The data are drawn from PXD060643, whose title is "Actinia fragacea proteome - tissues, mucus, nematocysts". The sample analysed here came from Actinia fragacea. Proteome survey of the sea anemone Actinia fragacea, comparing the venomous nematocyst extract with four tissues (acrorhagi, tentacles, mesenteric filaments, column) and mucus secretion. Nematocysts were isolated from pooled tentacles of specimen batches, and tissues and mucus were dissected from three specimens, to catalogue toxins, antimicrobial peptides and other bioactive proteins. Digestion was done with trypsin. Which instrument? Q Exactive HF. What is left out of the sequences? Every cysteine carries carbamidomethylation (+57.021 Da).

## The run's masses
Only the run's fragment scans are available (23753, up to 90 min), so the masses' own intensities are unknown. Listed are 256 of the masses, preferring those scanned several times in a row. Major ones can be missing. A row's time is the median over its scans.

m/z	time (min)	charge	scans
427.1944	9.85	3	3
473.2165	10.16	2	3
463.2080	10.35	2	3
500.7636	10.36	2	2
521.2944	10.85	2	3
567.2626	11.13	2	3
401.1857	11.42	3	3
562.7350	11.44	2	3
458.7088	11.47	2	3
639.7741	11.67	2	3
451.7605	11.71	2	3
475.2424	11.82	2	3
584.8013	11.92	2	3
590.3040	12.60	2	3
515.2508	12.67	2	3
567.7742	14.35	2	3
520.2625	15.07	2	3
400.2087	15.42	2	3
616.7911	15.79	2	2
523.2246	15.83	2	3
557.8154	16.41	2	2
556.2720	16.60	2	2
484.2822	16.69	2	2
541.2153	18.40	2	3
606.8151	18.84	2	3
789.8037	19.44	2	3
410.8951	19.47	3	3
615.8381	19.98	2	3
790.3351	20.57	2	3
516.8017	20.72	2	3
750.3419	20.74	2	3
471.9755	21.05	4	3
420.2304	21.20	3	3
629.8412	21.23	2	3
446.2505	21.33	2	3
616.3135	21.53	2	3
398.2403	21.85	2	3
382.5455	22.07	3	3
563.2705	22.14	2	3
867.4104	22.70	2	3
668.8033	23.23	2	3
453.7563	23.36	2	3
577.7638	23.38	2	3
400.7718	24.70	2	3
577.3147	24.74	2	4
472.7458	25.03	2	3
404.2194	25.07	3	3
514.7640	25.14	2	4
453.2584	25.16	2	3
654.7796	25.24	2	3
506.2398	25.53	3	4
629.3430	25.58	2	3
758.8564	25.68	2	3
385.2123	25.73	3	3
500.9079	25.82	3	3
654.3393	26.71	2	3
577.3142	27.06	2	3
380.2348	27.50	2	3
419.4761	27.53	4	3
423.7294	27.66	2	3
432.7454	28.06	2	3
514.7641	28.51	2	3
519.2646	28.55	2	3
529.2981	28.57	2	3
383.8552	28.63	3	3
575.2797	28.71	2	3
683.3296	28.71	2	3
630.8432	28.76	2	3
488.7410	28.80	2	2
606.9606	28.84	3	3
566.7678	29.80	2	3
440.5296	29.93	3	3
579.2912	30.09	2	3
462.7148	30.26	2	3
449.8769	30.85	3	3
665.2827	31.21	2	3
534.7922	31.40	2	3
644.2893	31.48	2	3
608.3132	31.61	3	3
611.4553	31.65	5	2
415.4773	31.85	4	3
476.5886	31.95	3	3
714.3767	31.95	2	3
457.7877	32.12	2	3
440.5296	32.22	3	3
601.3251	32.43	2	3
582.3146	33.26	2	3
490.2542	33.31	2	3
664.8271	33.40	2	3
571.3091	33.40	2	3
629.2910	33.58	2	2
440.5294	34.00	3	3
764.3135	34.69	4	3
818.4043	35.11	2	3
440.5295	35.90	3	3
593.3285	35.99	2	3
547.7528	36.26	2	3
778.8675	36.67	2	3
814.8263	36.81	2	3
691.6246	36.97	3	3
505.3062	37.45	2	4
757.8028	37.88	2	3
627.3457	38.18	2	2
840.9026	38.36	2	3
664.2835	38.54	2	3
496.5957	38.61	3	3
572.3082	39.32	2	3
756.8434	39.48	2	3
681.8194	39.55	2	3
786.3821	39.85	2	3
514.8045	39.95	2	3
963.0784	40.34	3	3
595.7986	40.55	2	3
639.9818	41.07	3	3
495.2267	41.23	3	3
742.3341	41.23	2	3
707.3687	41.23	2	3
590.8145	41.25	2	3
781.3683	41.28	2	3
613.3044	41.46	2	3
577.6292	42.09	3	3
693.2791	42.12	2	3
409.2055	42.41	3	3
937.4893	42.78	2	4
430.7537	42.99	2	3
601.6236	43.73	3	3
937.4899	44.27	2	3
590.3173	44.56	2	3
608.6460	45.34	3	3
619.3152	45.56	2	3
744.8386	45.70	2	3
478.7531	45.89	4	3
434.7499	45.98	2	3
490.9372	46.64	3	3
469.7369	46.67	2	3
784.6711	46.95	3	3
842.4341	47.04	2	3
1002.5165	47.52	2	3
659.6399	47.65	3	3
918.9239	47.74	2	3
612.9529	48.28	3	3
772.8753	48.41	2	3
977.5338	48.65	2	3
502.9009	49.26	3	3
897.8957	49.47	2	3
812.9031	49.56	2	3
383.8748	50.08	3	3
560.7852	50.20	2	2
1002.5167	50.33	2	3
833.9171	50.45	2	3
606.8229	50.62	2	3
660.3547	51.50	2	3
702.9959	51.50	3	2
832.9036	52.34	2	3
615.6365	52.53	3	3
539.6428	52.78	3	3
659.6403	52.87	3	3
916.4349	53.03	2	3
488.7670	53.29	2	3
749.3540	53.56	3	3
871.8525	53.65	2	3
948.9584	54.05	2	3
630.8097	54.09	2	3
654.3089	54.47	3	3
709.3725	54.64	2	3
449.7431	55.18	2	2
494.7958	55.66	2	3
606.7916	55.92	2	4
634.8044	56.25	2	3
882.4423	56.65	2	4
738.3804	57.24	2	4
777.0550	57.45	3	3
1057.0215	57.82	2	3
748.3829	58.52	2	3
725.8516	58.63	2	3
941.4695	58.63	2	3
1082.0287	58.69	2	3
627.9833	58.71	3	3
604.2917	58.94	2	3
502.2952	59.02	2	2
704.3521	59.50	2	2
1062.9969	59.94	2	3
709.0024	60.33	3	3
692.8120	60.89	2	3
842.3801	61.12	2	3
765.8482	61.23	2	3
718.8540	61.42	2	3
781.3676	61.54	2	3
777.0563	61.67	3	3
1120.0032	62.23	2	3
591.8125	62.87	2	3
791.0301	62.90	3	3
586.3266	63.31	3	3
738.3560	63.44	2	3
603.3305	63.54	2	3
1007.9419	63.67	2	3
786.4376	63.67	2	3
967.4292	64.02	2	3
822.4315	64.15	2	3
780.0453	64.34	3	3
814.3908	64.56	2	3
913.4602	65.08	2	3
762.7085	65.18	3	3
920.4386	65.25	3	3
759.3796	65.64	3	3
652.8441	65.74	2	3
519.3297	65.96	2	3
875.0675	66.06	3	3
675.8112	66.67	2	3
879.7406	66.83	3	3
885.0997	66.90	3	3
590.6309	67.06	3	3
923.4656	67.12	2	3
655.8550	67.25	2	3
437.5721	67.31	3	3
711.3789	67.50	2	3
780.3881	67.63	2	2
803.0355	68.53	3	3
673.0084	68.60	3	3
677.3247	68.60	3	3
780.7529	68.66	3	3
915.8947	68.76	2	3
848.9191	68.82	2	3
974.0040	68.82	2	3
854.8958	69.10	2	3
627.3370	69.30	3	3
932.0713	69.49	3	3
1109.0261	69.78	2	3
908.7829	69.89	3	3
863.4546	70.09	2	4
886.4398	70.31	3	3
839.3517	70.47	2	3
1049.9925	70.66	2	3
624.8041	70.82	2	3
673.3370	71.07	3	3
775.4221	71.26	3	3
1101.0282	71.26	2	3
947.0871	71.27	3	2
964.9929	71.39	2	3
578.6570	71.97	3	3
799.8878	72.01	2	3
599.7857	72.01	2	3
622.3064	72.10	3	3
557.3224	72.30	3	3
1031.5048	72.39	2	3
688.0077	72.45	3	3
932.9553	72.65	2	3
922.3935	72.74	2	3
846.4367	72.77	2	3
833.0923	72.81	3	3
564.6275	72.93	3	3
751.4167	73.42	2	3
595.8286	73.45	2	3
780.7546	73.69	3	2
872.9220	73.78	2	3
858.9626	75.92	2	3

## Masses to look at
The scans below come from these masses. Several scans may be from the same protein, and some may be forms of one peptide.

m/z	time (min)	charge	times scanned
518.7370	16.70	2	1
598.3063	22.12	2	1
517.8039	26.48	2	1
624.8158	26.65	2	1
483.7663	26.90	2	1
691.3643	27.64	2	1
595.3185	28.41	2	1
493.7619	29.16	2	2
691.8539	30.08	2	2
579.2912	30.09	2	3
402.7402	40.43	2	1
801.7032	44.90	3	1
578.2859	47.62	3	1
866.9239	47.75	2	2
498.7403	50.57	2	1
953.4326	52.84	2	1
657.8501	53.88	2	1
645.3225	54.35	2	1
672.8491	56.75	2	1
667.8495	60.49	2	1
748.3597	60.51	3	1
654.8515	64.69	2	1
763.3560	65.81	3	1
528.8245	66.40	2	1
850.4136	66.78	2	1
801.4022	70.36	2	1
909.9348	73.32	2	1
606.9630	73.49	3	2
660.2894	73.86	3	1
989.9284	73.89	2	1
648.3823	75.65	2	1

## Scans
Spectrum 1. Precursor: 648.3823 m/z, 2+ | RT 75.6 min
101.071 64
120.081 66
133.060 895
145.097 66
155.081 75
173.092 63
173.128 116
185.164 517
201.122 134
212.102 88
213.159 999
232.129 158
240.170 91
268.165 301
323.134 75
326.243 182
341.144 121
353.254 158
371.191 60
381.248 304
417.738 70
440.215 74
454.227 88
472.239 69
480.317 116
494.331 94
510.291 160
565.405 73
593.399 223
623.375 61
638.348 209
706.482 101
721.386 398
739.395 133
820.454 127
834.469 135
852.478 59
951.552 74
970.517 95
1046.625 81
Fragment matches:
101.071 immonium Q
133.060 y1
155.081 int(PG)
173.128 int(TV-CO)
185.164 a2
201.122 int(TV)
213.159 b2
232.129 y2
268.165 int(LPG)
326.243 b3
371.191 int(IEQ)
381.248 int(LPGI)
472.239 int(IEQT)
480.317 b5
510.291 int(PGIIE)
565.405 a6
593.399 b6
638.348 int(PGIIEQ)
706.482 b7
970.517 y9
1046.625 b10-H2O
First choice: LVLPGIIEQTVN (high)
From: Vacuolar protein sorting-associated protein 35 (LOC116306444, A0A6P8IYX6, Actinia tenebrosa)

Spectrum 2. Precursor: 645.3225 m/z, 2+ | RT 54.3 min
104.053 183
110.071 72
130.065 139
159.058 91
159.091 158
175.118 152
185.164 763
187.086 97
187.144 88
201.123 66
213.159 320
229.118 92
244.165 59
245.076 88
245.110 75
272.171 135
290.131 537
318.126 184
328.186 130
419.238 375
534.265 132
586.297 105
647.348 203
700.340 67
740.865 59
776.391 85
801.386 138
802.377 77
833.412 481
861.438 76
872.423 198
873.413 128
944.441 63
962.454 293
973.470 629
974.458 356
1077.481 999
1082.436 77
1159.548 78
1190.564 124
Fragment matches:
175.118 y1
185.164 a2
201.123 int(LD-CO)
213.159 b2
229.118 int(LD)
245.076 int(DE)
272.171 y2
328.186 b3
419.238 y3
534.265 y4
647.348 y5
776.391 y6
833.412 y7
944.441 y8-H2O
962.454 y8
1077.481 y9
1190.564 y10
First choice: VLDEGELDFPR (high)
From: Eukaryotic translation initiation factor 3 subunit D (LOC116299508, A0A6P8I609, Actinia tenebrosa)

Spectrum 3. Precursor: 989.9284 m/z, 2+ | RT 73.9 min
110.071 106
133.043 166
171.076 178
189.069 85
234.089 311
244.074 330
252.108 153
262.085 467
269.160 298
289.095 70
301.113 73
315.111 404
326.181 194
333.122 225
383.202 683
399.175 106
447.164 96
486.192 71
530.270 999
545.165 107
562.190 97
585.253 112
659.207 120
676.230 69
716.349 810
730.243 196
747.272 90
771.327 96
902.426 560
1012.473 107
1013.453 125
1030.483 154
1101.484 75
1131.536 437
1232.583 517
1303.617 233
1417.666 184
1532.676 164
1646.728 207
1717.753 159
Fragment matches:
110.071 immonium H
133.043 a1
234.089 a2
244.074 b2-H2O
252.108 int(GGH)
262.085 b2
269.160 y2
301.113 int(AND)
315.111 b3-H2O
326.181 y3
333.122 b3
383.202 y4
399.175 int(FGGH)
447.164 b4
530.270 y5
545.165 b5-NH3
562.190 b5
659.207 b6-NH3
676.230 b6
716.349 y6
730.243 b7-NH3
747.272 b7
902.426 y7
1013.453 y8-NH3
1030.483 y8
1131.536 y9
1232.583 y10
1303.617 y11
1417.666 y12
1532.676 y13
1646.728 y14
1717.753 y15
First choice: CTANDNATTQWWFGGHL (high)
From: Uncharacterized protein LOC116297044 isoform X2 (LOC116297044, A0A6P8I0H6, Actinia tenebrosa)

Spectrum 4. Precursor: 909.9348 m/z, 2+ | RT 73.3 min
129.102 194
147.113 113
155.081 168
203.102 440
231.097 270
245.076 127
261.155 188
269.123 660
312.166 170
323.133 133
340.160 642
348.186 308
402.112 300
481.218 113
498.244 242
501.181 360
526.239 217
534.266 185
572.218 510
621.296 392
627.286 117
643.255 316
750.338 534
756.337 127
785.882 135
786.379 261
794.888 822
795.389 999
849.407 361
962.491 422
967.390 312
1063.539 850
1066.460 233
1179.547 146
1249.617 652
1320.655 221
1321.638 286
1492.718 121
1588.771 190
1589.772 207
Fragment matches:
129.102 y1-H2O
147.113 y1
155.081 int(PG)
203.102 a2
231.097 b2
261.155 y2
269.123 int(PGN)
340.160 int(PGNA)
348.186 y3
526.239 int(PGNAW)
534.266 y4
621.296 y5
627.286 int(PGNAWT)
750.338 y6
785.882 y14-H2O++
786.379 y14-NH3++
794.888 y14++
795.389 y14++ isotope
849.407 y7
962.491 y8
1063.539 y9
1249.617 y10
1320.655 y11
1588.771 y14
1589.772 y14 isotope
First choice: TEPGNAWTLVESWSNK (high)
From: a variant or close relative of Uncharacterized protein LOC116297044 isoform X2 (LOC116297044, A0A6P8I0H6, Actinia tenebrosa)

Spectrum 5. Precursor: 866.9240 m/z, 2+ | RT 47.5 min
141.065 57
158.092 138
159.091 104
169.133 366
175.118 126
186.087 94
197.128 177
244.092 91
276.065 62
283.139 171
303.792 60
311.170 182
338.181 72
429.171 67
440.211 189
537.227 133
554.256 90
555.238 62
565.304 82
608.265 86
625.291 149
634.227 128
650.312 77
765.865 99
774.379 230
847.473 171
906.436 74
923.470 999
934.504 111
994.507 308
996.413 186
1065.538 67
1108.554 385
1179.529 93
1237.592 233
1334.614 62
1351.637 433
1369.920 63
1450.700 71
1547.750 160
Fragment matches:
158.092 a2
169.133 int(PV-CO)
175.118 y1
186.087 b2
197.128 int(PV)
244.092 int(NE)
283.139 b3
311.170 int(PVN)
338.181 y2
429.171 int(NENA)
440.211 int(PVNE)
554.256 int(PVNEN)
565.304 y4
608.265 b6-NH3
625.291 b6
765.865 y13-NH3++
774.379 y13++
906.436 y7-NH3
923.470 y7
994.507 y8
1108.554 y9
1237.592 y10
1334.614 y11-NH3
1351.637 y11
1450.700 y12
1547.750 y13
First choice: NAPVNENAPNFNIYR (low) or NAPVNENAPNFNLYR (low)
I/L variants: identical fragment masses.
From: Uncharacterized protein LOC116297044 isoform X2 (LOC116297044, A0A6P8I0H6, Actinia tenebrosa)

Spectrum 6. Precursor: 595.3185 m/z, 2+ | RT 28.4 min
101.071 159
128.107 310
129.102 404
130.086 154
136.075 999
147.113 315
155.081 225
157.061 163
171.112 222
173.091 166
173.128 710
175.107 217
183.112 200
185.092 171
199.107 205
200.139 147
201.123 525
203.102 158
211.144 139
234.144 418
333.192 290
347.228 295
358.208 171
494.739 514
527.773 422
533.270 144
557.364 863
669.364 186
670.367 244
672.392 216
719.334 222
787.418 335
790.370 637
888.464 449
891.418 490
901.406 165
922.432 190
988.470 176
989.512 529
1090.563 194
Fragment matches:
129.102 y1-H2O
130.086 y1-NH3
147.113 y1
173.128 a2
175.107 int(TT-CO)
183.112 b2-H2O
185.092 int(TT-H2O)
201.123 b2
203.102 int(TT)
211.144 int(PI)
234.144 y2
347.228 y3
557.364 y5
672.392 y6
787.418 y7
888.464 y8
989.512 y9
1090.563 y10
First choice: VTTTDDPIISK (high)
From: Eukaryotic translation initiation factor 3 subunit D (LOC116299508, A0A6P8I609, Actinia tenebrosa)

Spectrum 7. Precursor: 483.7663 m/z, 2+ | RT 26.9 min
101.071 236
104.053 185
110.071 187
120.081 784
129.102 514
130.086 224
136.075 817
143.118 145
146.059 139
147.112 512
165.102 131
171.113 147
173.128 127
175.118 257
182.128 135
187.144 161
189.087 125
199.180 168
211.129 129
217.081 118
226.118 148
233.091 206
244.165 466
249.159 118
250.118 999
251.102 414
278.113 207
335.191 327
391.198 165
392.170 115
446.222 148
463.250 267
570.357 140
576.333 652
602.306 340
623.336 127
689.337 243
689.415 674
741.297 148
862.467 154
Fragment matches:
101.071 immonium Q
129.102 y1-H2O
130.086 y1-NH3
136.075 immonium Y
147.112 y1
189.087 int(ST)
250.118 a2
278.113 b2
335.191 y3
391.198 b3
446.222 y4-NH3
463.250 y4
576.333 y5
689.415 y6
First choice: NYLLQSTK (high)
From: Vacuolar protein sorting-associated protein 35 (LOC116306444, A0A6P8IYX6, Actinia tenebrosa)

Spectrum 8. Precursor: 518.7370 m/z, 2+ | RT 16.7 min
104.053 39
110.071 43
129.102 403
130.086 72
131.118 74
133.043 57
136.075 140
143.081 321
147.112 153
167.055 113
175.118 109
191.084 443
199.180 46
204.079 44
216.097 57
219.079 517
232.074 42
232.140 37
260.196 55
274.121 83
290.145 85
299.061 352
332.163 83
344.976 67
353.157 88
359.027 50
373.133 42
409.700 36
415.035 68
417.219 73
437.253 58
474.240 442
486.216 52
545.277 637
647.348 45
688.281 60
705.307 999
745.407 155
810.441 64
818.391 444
Fragment matches:
104.053 immonium M
133.043 immonium C(cam)
175.118 y1
191.084 a2
204.079 int(CA-CO)
219.079 b2
232.074 int(CA)
232.140 y2
274.121 int(IC)
332.163 b3
353.157 y7++
409.700 y8++
417.219 y4
474.240 y5
545.277 y6
688.281 y7-NH3
705.307 y7
818.391 y8
First choice: SMICAGGQGR (high)
From: Uncharacterized protein LOC116307994 (LOC116307994, A0A6P8JC88, Actinia tenebrosa)

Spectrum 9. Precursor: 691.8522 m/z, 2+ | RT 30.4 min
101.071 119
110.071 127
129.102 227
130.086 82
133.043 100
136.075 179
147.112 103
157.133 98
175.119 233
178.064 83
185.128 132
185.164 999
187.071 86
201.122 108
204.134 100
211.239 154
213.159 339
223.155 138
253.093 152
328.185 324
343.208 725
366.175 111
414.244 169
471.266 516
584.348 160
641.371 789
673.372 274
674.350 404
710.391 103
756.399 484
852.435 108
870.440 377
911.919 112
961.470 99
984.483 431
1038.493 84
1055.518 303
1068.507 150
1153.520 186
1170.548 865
Fragment matches:
175.119 y1
185.164 a2
187.071 int(N[+0.9840]A)
213.159 b2
328.185 b3
343.208 y3
414.244 y4
471.266 y5
584.348 y6
641.371 y7
852.435 y9-H2O
870.440 y9
984.483 y10
1038.493 y11-NH3
1055.518 y11
1153.520 y12-NH3
1170.548 y12
First choice: LVN[+0.9840]ANDNGLGAPAR (fairly high)
From: Acidic mammalian chitinase-like (LOC116307680, A0A6P8J1N3, Actinia tenebrosa)

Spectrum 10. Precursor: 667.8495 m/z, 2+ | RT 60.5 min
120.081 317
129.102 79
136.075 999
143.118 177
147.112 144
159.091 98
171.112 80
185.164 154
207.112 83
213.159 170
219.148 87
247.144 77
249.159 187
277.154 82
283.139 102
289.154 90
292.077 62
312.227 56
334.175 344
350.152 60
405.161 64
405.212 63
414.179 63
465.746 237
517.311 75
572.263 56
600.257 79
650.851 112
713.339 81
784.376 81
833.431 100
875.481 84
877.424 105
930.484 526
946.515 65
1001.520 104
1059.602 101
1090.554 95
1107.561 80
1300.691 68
Fragment matches:
129.102 y1-H2O
136.075 immonium Y
143.118 a2
147.112 y1
159.091 immonium W
171.112 b2
249.159 int(LY-CO)
277.154 int(LY)
283.139 int(PGQ)
334.175 b3
405.212 b4
414.179 int(PGQM)
465.746 y8++
517.311 y4
600.257 int(PGQMW)
713.339 int(PGQMWL)
833.431 y7
930.484 y8
1001.520 y9
First choice: GLYAPGQMWLAK (high)
From: Signal peptidase complex catalytic subunit SEC11 (LOC116308222, A0A6P8J9L6, Actinia tenebrosa)

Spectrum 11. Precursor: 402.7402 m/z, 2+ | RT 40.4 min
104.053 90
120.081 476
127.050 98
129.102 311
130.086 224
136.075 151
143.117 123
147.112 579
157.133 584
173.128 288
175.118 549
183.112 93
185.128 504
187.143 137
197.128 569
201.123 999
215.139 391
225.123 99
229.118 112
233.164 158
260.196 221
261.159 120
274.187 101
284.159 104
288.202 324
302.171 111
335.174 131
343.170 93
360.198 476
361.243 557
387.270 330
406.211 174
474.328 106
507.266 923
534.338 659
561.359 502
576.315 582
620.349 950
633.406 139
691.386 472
Fragment matches:
120.081 immonium F
157.133 a2
175.118 y1
185.128 b2
343.170 y3-NH3
360.198 y3
507.266 y4
620.349 y5
691.386 y6
First choice: LALFANR (high)
From: Vacuolar protein sorting-associated protein 35 (LOC116306444, A0A6P8IYX6, Actinia tenebrosa)

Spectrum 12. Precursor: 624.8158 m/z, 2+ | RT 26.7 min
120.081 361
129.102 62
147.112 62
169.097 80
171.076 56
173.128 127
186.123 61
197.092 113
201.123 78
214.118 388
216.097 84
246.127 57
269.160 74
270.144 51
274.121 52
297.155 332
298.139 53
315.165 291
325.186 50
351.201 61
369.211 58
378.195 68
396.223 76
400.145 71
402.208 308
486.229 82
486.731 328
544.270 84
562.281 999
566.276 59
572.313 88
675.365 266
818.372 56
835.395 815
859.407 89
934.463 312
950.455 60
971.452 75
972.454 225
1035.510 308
Fragment matches:
129.102 y1-H2O
147.112 y1
173.128 int(TV-CO)
186.123 a2
197.092 b2-NH3
201.123 int(TV)
214.118 b2
216.097 int(NT)
246.127 int(CL-CO)
274.121 int(CL)
297.155 b3-H2O
298.139 b3-NH3
315.165 b3
378.195 y4
396.223 b4-H2O
544.270 y6-H2O
562.281 y6
566.276 y11-H2O++
675.365 y7
818.372 y8-NH3
835.395 y8
934.463 y9
1035.510 y10
First choice: VNTVCLPSSGSK (high)
From: Uncharacterized protein LOC116307994 (LOC116307994, A0A6P8JC88, Actinia tenebrosa)

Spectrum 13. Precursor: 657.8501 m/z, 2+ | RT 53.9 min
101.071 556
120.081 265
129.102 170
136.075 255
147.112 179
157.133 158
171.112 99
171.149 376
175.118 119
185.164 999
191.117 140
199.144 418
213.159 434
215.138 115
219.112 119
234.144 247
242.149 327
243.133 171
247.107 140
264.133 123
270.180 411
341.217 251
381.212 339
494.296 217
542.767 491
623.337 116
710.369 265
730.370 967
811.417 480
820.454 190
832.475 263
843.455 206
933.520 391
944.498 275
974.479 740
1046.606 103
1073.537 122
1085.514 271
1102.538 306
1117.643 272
Fragment matches:
101.071 immonium Q
120.081 immonium F
129.102 y1-H2O
136.075 immonium Y
147.112 y1
185.164 a2
213.159 b2
215.138 int(EL-CO)
234.144 y2
242.149 int(LQ)
243.133 int(EL)
341.217 b3
381.212 y3
494.296 y4
542.767 y9-H2O++
623.337 y5
710.369 y6
811.417 y7
974.479 y8
1085.514 y9-NH3
1102.538 y9
First choice: VLQYTSELFSK (high)
From: Vacuolar protein sorting-associated protein 35 (LOC116306444, A0A6P8IYX6, Actinia tenebrosa)

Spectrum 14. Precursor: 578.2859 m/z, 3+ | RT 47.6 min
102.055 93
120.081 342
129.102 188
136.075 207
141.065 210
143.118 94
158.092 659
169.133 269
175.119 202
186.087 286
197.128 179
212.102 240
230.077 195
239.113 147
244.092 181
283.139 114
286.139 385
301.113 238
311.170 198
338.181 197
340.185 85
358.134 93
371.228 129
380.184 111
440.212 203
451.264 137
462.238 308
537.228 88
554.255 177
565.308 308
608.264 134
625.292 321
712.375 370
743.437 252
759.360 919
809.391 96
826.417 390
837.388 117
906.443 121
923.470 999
Fragment matches:
102.055 immonium E
120.081 immonium F
136.075 immonium Y
158.092 a2
169.133 int(PV-CO)
175.119 y1
186.087 b2
197.128 int(PV)
212.102 int(PN)
244.092 int(NE)
283.139 b3
311.170 int(PVN)
338.181 y2
358.134 int(NEN)
440.212 int(PVNE)
451.264 y3
462.238 y7++
554.255 int(PVNEN)
565.308 y4
608.264 b6-NH3
625.292 b6
712.375 y5
809.391 y6-NH3
826.417 y6
906.443 y7-NH3
923.470 y7
First choice: NAPVNENAPNFNIYR (low) or NAPVNENAPNFNLYR (low)
I/L variants: identical fragment masses.
From: Uncharacterized protein LOC116297044 isoform X2 (LOC116297044, A0A6P8I0H6, Actinia tenebrosa)

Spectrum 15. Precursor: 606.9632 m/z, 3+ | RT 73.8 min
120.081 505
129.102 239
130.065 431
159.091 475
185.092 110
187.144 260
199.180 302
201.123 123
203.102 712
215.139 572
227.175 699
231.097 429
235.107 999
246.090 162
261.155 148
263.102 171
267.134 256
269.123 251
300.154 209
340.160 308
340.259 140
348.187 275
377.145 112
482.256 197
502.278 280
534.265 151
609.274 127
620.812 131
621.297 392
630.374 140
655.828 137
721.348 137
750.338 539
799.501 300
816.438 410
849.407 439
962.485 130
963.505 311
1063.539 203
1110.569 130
Same neutral mass as scan 4, at another charge and at about the same time. Recurring here: scan 4's y2, y3, y4, y5, y6, y7, y8 and y9.
Fragment matches:
129.102 y1-H2O
159.091 immonium W
203.102 a2
231.097 b2
261.155 y2
269.123 int(PGN)
300.154 a3
340.160 int(PGNA)
348.187 y3
534.265 y4
621.297 y5
750.338 y6
849.407 y7
962.485 y8
1063.539 y9
First choice: TEPGNAWTLVESWSNK (high)
From: a variant or close relative of Uncharacterized protein LOC116297044 isoform X2 (LOC116297044, A0A6P8I0H6, Actinia tenebrosa)

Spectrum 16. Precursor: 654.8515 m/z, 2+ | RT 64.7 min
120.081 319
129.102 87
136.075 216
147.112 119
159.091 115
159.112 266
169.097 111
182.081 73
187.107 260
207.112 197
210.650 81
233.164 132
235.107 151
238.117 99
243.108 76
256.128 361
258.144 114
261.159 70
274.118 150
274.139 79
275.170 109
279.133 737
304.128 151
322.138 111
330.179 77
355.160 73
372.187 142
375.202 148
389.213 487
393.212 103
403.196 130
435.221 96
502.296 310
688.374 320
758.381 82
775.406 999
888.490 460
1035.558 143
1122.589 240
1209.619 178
Fragment matches:
120.081 immonium F
129.102 y1-H2O
147.112 y1
159.091 immonium W
159.112 a2
169.097 b2-H2O
187.107 b2
207.112 int(SF-CO)
233.164 int(FI-CO)
235.107 int(SF)
243.108 int(NQ)
256.128 b3-H2O
258.144 y2-NH3
261.159 int(FI)
274.118 int(SW)
274.139 b3
275.170 y2
304.128 int(SSF-H2O)
322.138 int(SSF)
372.187 y3-NH3
389.213 y3
403.196 b4-H2O
435.221 int(SSFI)
502.296 y4
688.374 y5
758.381 y6-NH3
775.406 y6
888.490 y7
1035.558 y8
1122.589 y9
1209.619 y10
First choice: VSSFISWINQK (high)
From: Uncharacterized protein LOC116307994 (LOC116307994, A0A6P8JC88, Actinia tenebrosa)

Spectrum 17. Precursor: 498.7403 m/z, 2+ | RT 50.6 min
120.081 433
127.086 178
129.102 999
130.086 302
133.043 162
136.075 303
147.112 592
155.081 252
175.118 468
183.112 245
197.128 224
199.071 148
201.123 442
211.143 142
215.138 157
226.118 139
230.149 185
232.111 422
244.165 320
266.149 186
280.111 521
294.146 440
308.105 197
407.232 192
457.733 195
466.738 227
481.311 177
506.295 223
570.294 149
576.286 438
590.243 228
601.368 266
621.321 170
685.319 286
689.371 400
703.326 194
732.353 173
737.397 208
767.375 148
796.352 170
Fragment matches:
120.081 immonium F
133.043 a1
175.118 y1
280.111 a2
308.105 b2
576.286 y5
689.371 y6
First choice: CFITGWGR (fairly high)
From: Uncharacterized protein LOC116307994 (LOC116307994, A0A6P8JC88, Actinia tenebrosa)

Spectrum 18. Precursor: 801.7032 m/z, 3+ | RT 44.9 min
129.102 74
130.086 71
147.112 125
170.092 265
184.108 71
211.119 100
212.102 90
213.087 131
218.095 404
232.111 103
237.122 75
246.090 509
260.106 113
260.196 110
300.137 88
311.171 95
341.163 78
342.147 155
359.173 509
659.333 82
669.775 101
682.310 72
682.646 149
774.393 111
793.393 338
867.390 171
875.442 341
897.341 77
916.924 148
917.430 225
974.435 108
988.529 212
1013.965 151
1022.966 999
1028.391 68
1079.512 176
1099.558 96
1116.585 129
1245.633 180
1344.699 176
Fragment matches:
129.102 y1-H2O
130.086 y1-NH3
147.112 y1
213.087 int(PD)
218.095 a2
246.090 b2
260.196 y2
341.163 b3-H2O
342.147 b3-NH3
359.173 b3
659.333 y12++
682.310 y19+++
682.646 y19+++ isotope
867.390 y16++
916.924 y17++
917.430 y17++ isotope
974.435 y18++
1013.965 y19-H2O++
1022.966 y19++
1079.512 y20++
First choice: NMLPDVGDEDERETPEGTGTIK (fairly high)
From: Vacuolar protein sorting-associated protein 35 (LOC116306444, A0A6P8IYX6, Actinia tenebrosa)

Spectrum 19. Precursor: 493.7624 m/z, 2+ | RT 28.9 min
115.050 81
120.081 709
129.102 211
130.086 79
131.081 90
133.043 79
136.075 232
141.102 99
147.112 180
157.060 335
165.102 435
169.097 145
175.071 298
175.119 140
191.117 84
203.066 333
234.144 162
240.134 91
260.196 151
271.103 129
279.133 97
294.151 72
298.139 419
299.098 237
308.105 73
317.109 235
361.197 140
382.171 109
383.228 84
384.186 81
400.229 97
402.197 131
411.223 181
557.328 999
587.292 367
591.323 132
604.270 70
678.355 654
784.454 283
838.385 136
Fragment matches:
129.102 y1-H2O
130.086 y1-NH3
147.112 y1
175.071 a2
203.066 b2
260.196 y2
298.139 int(PAE)
299.098 b4-H2O
317.109 b4
411.223 int(IPAE)
557.328 y5
784.454 y8
First choice: SDGGIPAEIK (high)
From: Vacuolar protein sorting-associated protein 35 (LOC116306444, A0A6P8IYX6, Actinia tenebrosa)

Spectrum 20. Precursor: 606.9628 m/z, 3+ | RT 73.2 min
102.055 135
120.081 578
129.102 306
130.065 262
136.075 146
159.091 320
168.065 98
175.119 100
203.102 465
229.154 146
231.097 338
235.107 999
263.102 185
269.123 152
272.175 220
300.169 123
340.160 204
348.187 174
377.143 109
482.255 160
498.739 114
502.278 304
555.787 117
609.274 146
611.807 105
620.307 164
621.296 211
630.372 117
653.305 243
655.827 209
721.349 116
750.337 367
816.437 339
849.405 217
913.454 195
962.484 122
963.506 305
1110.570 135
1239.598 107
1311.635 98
Same precursor as scan 15. The peaks in common include scan 15's b2, y3, y5, y6, y7 and y8.
Fragment matches:
102.055 immonium E
129.102 y1-H2O
159.091 immonium W
203.102 a2
231.097 b2
269.123 int(PGN)
340.160 int(PGNA)
348.187 y3
621.296 y5
750.337 y6
849.405 y7
962.484 y8
First choice: TEPGNAWTLVESWSNK (fairly high)
From: a variant or close relative of Uncharacterized protein LOC116297044 isoform X2 (LOC116297044, A0A6P8I0H6, Actinia tenebrosa)
Looks chimeric with: DFNMAEFFGEKPVMR, 3+, precursor 606.62. Ions: y1 175.119, b2 263.102, b3 377.143, y4 502.278, y5 630.372, y7 816.437, y8 963.506, y9 1110.570

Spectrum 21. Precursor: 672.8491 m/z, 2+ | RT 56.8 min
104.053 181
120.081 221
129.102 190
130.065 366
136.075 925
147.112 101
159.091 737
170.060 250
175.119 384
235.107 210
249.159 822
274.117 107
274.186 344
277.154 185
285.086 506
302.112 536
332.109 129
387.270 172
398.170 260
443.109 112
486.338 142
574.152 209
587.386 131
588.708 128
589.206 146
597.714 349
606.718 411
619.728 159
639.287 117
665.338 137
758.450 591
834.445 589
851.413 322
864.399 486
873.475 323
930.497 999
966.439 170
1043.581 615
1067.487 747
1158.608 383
Fragment matches:
159.091 immonium W
175.119 y1
274.117 a2
274.186 y2
302.112 b2
387.270 y3
486.338 y4
587.386 y5
758.450 y7
873.475 y8
930.497 y9
1043.581 y10
1158.608 y11
First choice: WDLGDGNTVIVR (high)
From: Eukaryotic translation initiation factor 3 subunit D (LOC116299508, A0A6P8I609, Actinia tenebrosa)

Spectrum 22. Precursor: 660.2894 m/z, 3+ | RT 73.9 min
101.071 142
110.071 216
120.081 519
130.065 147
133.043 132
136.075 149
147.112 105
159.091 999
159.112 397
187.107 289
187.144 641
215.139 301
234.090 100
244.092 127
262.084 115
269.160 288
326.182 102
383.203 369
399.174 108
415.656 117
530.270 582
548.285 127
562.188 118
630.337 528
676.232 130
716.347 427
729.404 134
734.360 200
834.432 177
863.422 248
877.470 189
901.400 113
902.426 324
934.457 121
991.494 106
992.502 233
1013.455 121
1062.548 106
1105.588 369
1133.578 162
Same neutral mass as scan 3, in a different charge state and at about the same time. Shared peaks include scan 3's b5, b6, y2, y3, y4, y5, y6 and y7.
Fragment matches:
101.071 immonium Q
110.071 immonium H
120.081 immonium F
133.043 a1
159.091 immonium W
234.090 a2
262.084 b2
269.160 y2
326.182 y3
383.203 y4
399.174 int(FGGH)
530.270 y5
562.188 b5
676.232 b6
716.347 y6
901.400 y16-NH3++
902.426 y7
1013.455 y8-NH3
First choice: CTANDNATTQWWFGGHL (high)
From: Uncharacterized protein LOC116297044 isoform X2 (LOC116297044, A0A6P8I0H6, Actinia tenebrosa)

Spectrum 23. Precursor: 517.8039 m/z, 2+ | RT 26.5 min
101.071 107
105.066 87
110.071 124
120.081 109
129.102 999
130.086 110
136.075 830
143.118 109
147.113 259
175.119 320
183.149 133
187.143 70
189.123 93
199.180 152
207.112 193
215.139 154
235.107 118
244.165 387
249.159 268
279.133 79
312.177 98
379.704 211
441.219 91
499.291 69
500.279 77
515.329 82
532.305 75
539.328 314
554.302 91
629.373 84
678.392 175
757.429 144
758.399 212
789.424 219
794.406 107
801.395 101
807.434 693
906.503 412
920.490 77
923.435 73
Fragment matches:
136.075 immonium Y
175.119 y1
515.329 y4
678.392 y5
789.424 y6-H2O
807.434 y6
906.503 y7
First choice: KVEYINIR (high)
From: Uncharacterized protein LOC116297044 isoform X2 (LOC116297044, A0A6P8I0H6, Actinia tenebrosa)

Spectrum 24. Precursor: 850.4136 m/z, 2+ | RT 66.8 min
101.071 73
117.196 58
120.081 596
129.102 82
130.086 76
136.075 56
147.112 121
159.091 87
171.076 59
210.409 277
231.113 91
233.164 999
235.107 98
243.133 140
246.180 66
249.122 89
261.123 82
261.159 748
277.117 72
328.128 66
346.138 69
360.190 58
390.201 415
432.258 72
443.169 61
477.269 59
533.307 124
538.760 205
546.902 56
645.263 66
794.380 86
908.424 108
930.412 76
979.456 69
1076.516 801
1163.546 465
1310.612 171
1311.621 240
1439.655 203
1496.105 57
Fragment matches:
120.081 immonium F
129.102 y1-H2O
130.086 y1-NH3
147.112 y1
159.091 immonium W
233.164 a2
235.107 int(FS)
243.133 int(LE)
246.180 y2
249.122 int(EF-CO)
261.159 b2
277.117 int(EF)
390.201 b3
432.258 y3
443.169 int(PANC)
533.307 y4
538.760 y9++
645.263 int(PANCTT)
794.380 y6
908.424 y7
979.456 y8
1076.516 y9
1163.546 y10
1310.612 y11
1311.621 y11 isotope
1439.655 y12
First choice: FLEFSPANCTTWVK (high)
From: Crooked neck-like protein 1 (LOC116302565, A0A6P8ILC5, Actinia tenebrosa)

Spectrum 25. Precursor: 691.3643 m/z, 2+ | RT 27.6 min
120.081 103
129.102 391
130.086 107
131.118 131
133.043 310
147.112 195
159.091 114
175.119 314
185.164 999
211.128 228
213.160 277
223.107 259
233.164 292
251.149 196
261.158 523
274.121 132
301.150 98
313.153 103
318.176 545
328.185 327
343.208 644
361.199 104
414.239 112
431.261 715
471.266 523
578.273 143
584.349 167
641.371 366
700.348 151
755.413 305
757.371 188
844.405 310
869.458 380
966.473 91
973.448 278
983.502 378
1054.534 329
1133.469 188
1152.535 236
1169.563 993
Against scan 9, the neutral mass is about 0.98 Da lighter. Recurring here: scan 9's b2, y1, y3, y5, y6 and y7. Shifted by that mass: scan 9's y12 to 1169.563.
Fragment matches:
175.119 y1
185.164 a2
213.160 b2
343.208 y3
471.266 y5
584.349 y6
641.371 y7
755.413 y8
966.473 y10-H2O
1152.535 y12-NH3
1169.563 y12
First choice: LVNANDNGLGAPAR (fairly high) or LVNADNNGLGAPAR (very low)
Two adjacent residues could be the other way round.
From: Acidic mammalian chitinase-like (LOC116307680, A0A6P8J1N3, Actinia tenebrosa)

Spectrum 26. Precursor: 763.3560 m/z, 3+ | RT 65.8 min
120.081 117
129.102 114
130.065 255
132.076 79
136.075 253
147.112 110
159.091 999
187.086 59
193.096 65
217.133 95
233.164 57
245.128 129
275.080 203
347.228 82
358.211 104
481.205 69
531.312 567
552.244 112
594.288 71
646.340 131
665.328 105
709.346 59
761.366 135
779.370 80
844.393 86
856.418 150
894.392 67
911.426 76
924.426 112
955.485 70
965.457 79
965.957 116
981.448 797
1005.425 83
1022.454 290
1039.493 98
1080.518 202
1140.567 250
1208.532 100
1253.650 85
Fragment matches: no assignments
First choice: not identified

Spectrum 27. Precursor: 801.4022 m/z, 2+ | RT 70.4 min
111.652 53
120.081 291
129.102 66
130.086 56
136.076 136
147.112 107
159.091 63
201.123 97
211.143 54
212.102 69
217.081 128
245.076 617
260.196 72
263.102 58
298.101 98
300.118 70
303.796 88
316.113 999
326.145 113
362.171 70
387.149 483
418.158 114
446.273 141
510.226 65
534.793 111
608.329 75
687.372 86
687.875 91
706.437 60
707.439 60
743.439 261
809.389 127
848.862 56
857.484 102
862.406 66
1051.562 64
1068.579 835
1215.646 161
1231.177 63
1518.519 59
Fragment matches:
120.081 immonium F
129.102 y1-H2O
130.086 y1-NH3
147.112 y1
159.091 immonium W
201.123 int(SL)
212.102 int(PN)
217.081 a2
245.076 b2
260.196 y2
298.101 b3-H2O
316.113 b3
326.145 int(PNN)
387.149 b4
446.273 y3
510.226 int(PNNPS)
534.793 y9++
608.329 y10++
743.439 y6
857.484 y7
1051.562 y9-NH3
1068.579 y9
1215.646 y10
First choice: DEAAFPNNPSLWLK (high)
From: Transmembrane protein 214-A-like (LOC116305095, A0A6P8IUR7, Actinia tenebrosa)

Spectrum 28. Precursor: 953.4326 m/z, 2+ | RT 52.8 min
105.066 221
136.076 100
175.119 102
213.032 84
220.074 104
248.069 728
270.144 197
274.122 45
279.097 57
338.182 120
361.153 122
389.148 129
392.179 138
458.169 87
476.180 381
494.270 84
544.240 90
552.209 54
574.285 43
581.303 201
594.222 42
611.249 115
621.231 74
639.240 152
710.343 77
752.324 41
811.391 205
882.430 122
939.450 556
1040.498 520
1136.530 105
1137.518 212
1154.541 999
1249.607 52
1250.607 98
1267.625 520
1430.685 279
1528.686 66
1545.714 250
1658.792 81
Fragment matches:
136.076 immonium Y
175.119 y1
220.074 a2
248.069 b2
274.122 int(CL)
279.097 int(DY)
338.182 y2
361.153 b3
389.148 int(CLD)
392.179 int(LDY)
458.169 b4-H2O
476.180 b4
494.270 y4
552.209 int(CLDY)
581.303 y5
611.249 a5
621.231 b5-H2O
639.240 b5
710.343 y6
752.324 b6
811.391 y7
882.430 y8
939.450 y9
1040.498 y10
1136.530 y11-H2O
1137.518 y11-NH3
1154.541 y11
1249.607 y12-H2O
1250.607 y12-NH3
1267.625 y12
1430.685 y13
1528.686 y14-NH3
1545.714 y14
1658.792 y15
First choice: SCLDYLNTGATESGVYR (high)
From: Uncharacterized protein LOC116297044 isoform X2 (LOC116297044, A0A6P8I0H6, Actinia tenebrosa)

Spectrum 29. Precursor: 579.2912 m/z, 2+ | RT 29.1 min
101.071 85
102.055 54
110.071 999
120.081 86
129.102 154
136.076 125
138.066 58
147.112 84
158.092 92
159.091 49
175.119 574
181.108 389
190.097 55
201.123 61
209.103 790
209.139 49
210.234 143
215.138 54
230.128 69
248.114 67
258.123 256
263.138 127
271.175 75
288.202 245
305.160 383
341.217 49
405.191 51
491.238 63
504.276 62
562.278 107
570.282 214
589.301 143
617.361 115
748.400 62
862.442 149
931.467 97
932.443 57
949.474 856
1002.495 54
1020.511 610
Fragment matches:
102.055 immonium E
110.071 immonium H
158.092 y1-NH3
175.119 y1
181.108 a2
201.123 int(LS)
209.103 b2
271.175 y2-NH3
288.202 y2
504.276 y4
570.282 parent-H2O++
617.361 y5
748.400 y6
862.442 y7
931.467 y8-H2O
932.443 y8-NH3
949.474 y8
1002.495 y9-H2O
1020.511 y9
First choice: HASNMLSELR (high)
From: Vacuolar protein sorting-associated protein 35 (LOC116306444, A0A6P8IYX6, Actinia tenebrosa)

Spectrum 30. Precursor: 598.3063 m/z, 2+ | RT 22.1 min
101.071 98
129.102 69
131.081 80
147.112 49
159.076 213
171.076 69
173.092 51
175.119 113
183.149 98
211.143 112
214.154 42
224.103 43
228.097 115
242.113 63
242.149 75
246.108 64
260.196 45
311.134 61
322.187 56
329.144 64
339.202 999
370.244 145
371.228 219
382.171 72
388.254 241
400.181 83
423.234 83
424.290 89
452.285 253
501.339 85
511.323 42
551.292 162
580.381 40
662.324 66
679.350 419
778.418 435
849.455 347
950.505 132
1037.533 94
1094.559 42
Fragment matches:
101.071 immonium Q
131.081 a2
159.076 b2
173.092 int(TA)
175.119 y1
228.097 b3-H2O
246.108 b3
322.187 y2
329.144 b4-H2O
400.181 b5-H2O
423.234 y3
551.292 y4
662.324 y5-NH3
679.350 y5
778.418 y6
849.455 y7
950.505 y8
1037.533 y9
1094.559 y10
First choice: TGSTAVQQTFR (high)
From: Uncharacterized protein LOC116307994 (LOC116307994, A0A6P8JC88, Actinia tenebrosa)

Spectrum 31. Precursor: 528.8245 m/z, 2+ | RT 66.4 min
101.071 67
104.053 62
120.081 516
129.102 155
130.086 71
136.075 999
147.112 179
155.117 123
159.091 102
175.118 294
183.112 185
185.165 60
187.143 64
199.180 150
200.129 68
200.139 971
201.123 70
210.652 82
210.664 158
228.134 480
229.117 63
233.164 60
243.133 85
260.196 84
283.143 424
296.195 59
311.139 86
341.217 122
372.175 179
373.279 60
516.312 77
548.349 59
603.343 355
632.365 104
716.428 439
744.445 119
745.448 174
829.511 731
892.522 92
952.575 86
Fragment matches:
175.118 y1
183.112 int(IS-H2O)
200.139 a2
201.123 int(IS)
228.134 b2
229.117 int(ID)
341.217 b3
516.312 y4
603.343 y5
716.428 y6
829.511 y7
First choice: NIIISLIDR (fairly high)
From: Vacuolar protein sorting-associated protein 35 (LOC116306444, A0A6P8IYX6, Actinia tenebrosa)

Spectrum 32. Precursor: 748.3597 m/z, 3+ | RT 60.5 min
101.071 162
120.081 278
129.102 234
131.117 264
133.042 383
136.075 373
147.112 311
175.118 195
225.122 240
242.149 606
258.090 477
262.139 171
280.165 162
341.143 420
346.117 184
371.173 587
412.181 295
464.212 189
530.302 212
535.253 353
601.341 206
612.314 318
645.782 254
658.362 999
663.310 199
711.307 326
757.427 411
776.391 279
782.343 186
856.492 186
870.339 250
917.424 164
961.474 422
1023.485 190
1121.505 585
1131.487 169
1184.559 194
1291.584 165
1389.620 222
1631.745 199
Fragment matches:
101.071 immonium Q
129.102 y1-H2O
133.042 immonium C(cam)
147.112 y1
225.122 b2-NH3
242.149 b2
262.139 y2
341.143 int(PQD)
346.117 int(CGQ)
371.173 int(PCL)
412.181 int(PQDA)
535.253 y4
612.314 b5
663.310 y5
711.307 int(PCLPQD)
776.391 y6
961.474 y8
1023.485 b9
1121.505 y9
1389.620 y12-NH3
1631.745 y14
First choice: IQPCLPQDAVCGQLQCLDK (high)
From: Uncharacterized protein LOC116296342 (LOC116296342, A0A6P8HXV7, Actinia tenebrosa)

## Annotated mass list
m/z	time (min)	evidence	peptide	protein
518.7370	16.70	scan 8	SMICAGGQGR	Uncharacterized protein LOC116307994 (A0A6P8JC88)
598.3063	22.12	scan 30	TGSTAVQQTFR	Uncharacterized protein LOC116307994 (A0A6P8JC88)
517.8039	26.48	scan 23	KVEYINIR	Uncharacterized protein LOC116297044 isoform X2 (A0A6P8I0H6)
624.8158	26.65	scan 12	VNTVCLPSSGSK	Uncharacterized protein LOC116307994 (A0A6P8JC88)
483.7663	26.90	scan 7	NYLLQSTK	Vacuolar protein sorting-associated protein 35 (A0A6P8IYX6)
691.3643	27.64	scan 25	LVNANDNGLGAPAR	Acidic mammalian chitinase-like (A0A6P8J1N3)
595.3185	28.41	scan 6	VTTTDDPIISK	Eukaryotic translation initiation factor 3 subunit D (A0A6P8I609)
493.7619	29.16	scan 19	SDGGIPAEIK	Vacuolar protein sorting-associated protein 35 (A0A6P8IYX6)
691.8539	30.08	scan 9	LVN[+0.9840]ANDNGLGAPAR	Acidic mammalian chitinase-like (A0A6P8J1N3)
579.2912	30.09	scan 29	HASNMLSELR	Vacuolar protein sorting-associated protein 35 (A0A6P8IYX6)
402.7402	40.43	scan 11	LALFANR	Vacuolar protein sorting-associated protein 35 (A0A6P8IYX6)
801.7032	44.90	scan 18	NMLPDVGDEDERETPEGTGTIK	Vacuolar protein sorting-associated protein 35 (A0A6P8IYX6)
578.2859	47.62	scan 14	NAPVNENAPNFNIYR (I or L uncertain)	Uncharacterized protein LOC116297044 isoform X2 (A0A6P8I0H6)
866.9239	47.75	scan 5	NAPVNENAPNFNIYR (I or L uncertain)	Uncharacterized protein LOC116297044 isoform X2 (A0A6P8I0H6)
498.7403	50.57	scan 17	CFITGWGR	Uncharacterized protein LOC116307994 (A0A6P8JC88)
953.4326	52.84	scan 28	SCLDYLNTGATESGVYR	Uncharacterized protein LOC116297044 isoform X2 (A0A6P8I0H6)
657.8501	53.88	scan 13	VLQYTSELFSK	Vacuolar protein sorting-associated protein 35 (A0A6P8IYX6)
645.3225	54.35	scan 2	VLDEGELDFPR	Eukaryotic translation initiation factor 3 subunit D (A0A6P8I609)
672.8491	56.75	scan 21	WDLGDGNTVIVR	Eukaryotic translation initiation factor 3 subunit D (A0A6P8I609)
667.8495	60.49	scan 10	GLYAPGQMWLAK	Signal peptidase complex catalytic subunit SEC11 (A0A6P8J9L6)
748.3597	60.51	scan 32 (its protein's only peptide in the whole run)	IQPCLPQDAVCGQLQCLDK	Uncharacterized protein LOC116296342 (A0A6P8HXV7) (rests on one peptide)
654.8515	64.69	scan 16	VSSFISWINQK	Uncharacterized protein LOC116307994 (A0A6P8JC88)
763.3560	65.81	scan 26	not assigned	-
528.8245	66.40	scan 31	NIIISLIDR	Vacuolar protein sorting-associated protein 35 (A0A6P8IYX6)
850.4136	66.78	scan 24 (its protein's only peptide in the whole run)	FLEFSPANCTTWVK	Crooked neck-like protein 1 (A0A6P8ILC5) (rests on one peptide)
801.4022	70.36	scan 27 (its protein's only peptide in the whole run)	DEAAFPNNPSLWLK	Transmembrane protein 214-A-like (A0A6P8IUR7) (rests on one peptide)
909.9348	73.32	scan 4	TEPGNAWTLVESWSNK	a variant or close relative of Uncharacterized protein LOC116297044 isoform X2 (A0A6P8I0H6)
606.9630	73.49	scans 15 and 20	TEPGNAWTLVESWSNK	a variant or close relative of Uncharacterized protein LOC116297044 isoform X2 (A0A6P8I0H6)
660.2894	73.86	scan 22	CTANDNATTQWWFGGHL	Uncharacterized protein LOC116297044 isoform X2 (A0A6P8I0H6)
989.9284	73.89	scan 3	CTANDNATTQWWFGGHL	Uncharacterized protein LOC116297044 isoform X2 (A0A6P8I0H6)
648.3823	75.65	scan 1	LVLPGIIEQTVN	Vacuolar protein sorting-associated protein 35 (A0A6P8IYX6)

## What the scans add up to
- Scans 1, 7, 11, 13, 18, 19, 29 and 31: 8 peptides of Vacuolar protein sorting-associated protein 35 (LOC116306444, A0A6P8IYX6, Actinia tenebrosa). These scans cover residues 45-54, 151-180, 244-255, 300-325 and 374-384 of its 798 residues.
- Scans 2, 6 and 21: 3 peptides of Eukaryotic translation initiation factor 3 subunit D (LOC116299508, A0A6P8I609, Actinia tenebrosa). These scans cover residues 178-188, 237-247 and 370-381 of its 555 residues.
- Scans 3, 4, 5, 14, 15, 20, 22, 23 and 28: 5 peptides of Uncharacterized protein LOC116297044 isoform X2 (LOC116297044, A0A6P8I0H6, Actinia tenebrosa) or of its close relatives.
- Scans 8, 12, 16, 17 and 30: 5 peptides of Uncharacterized protein LOC116307994 (LOC116307994, A0A6P8JC88, Actinia tenebrosa). These scans cover residues 401-411, 445-456, 463-470, 508-517 and 560-570 of its 1254 residues.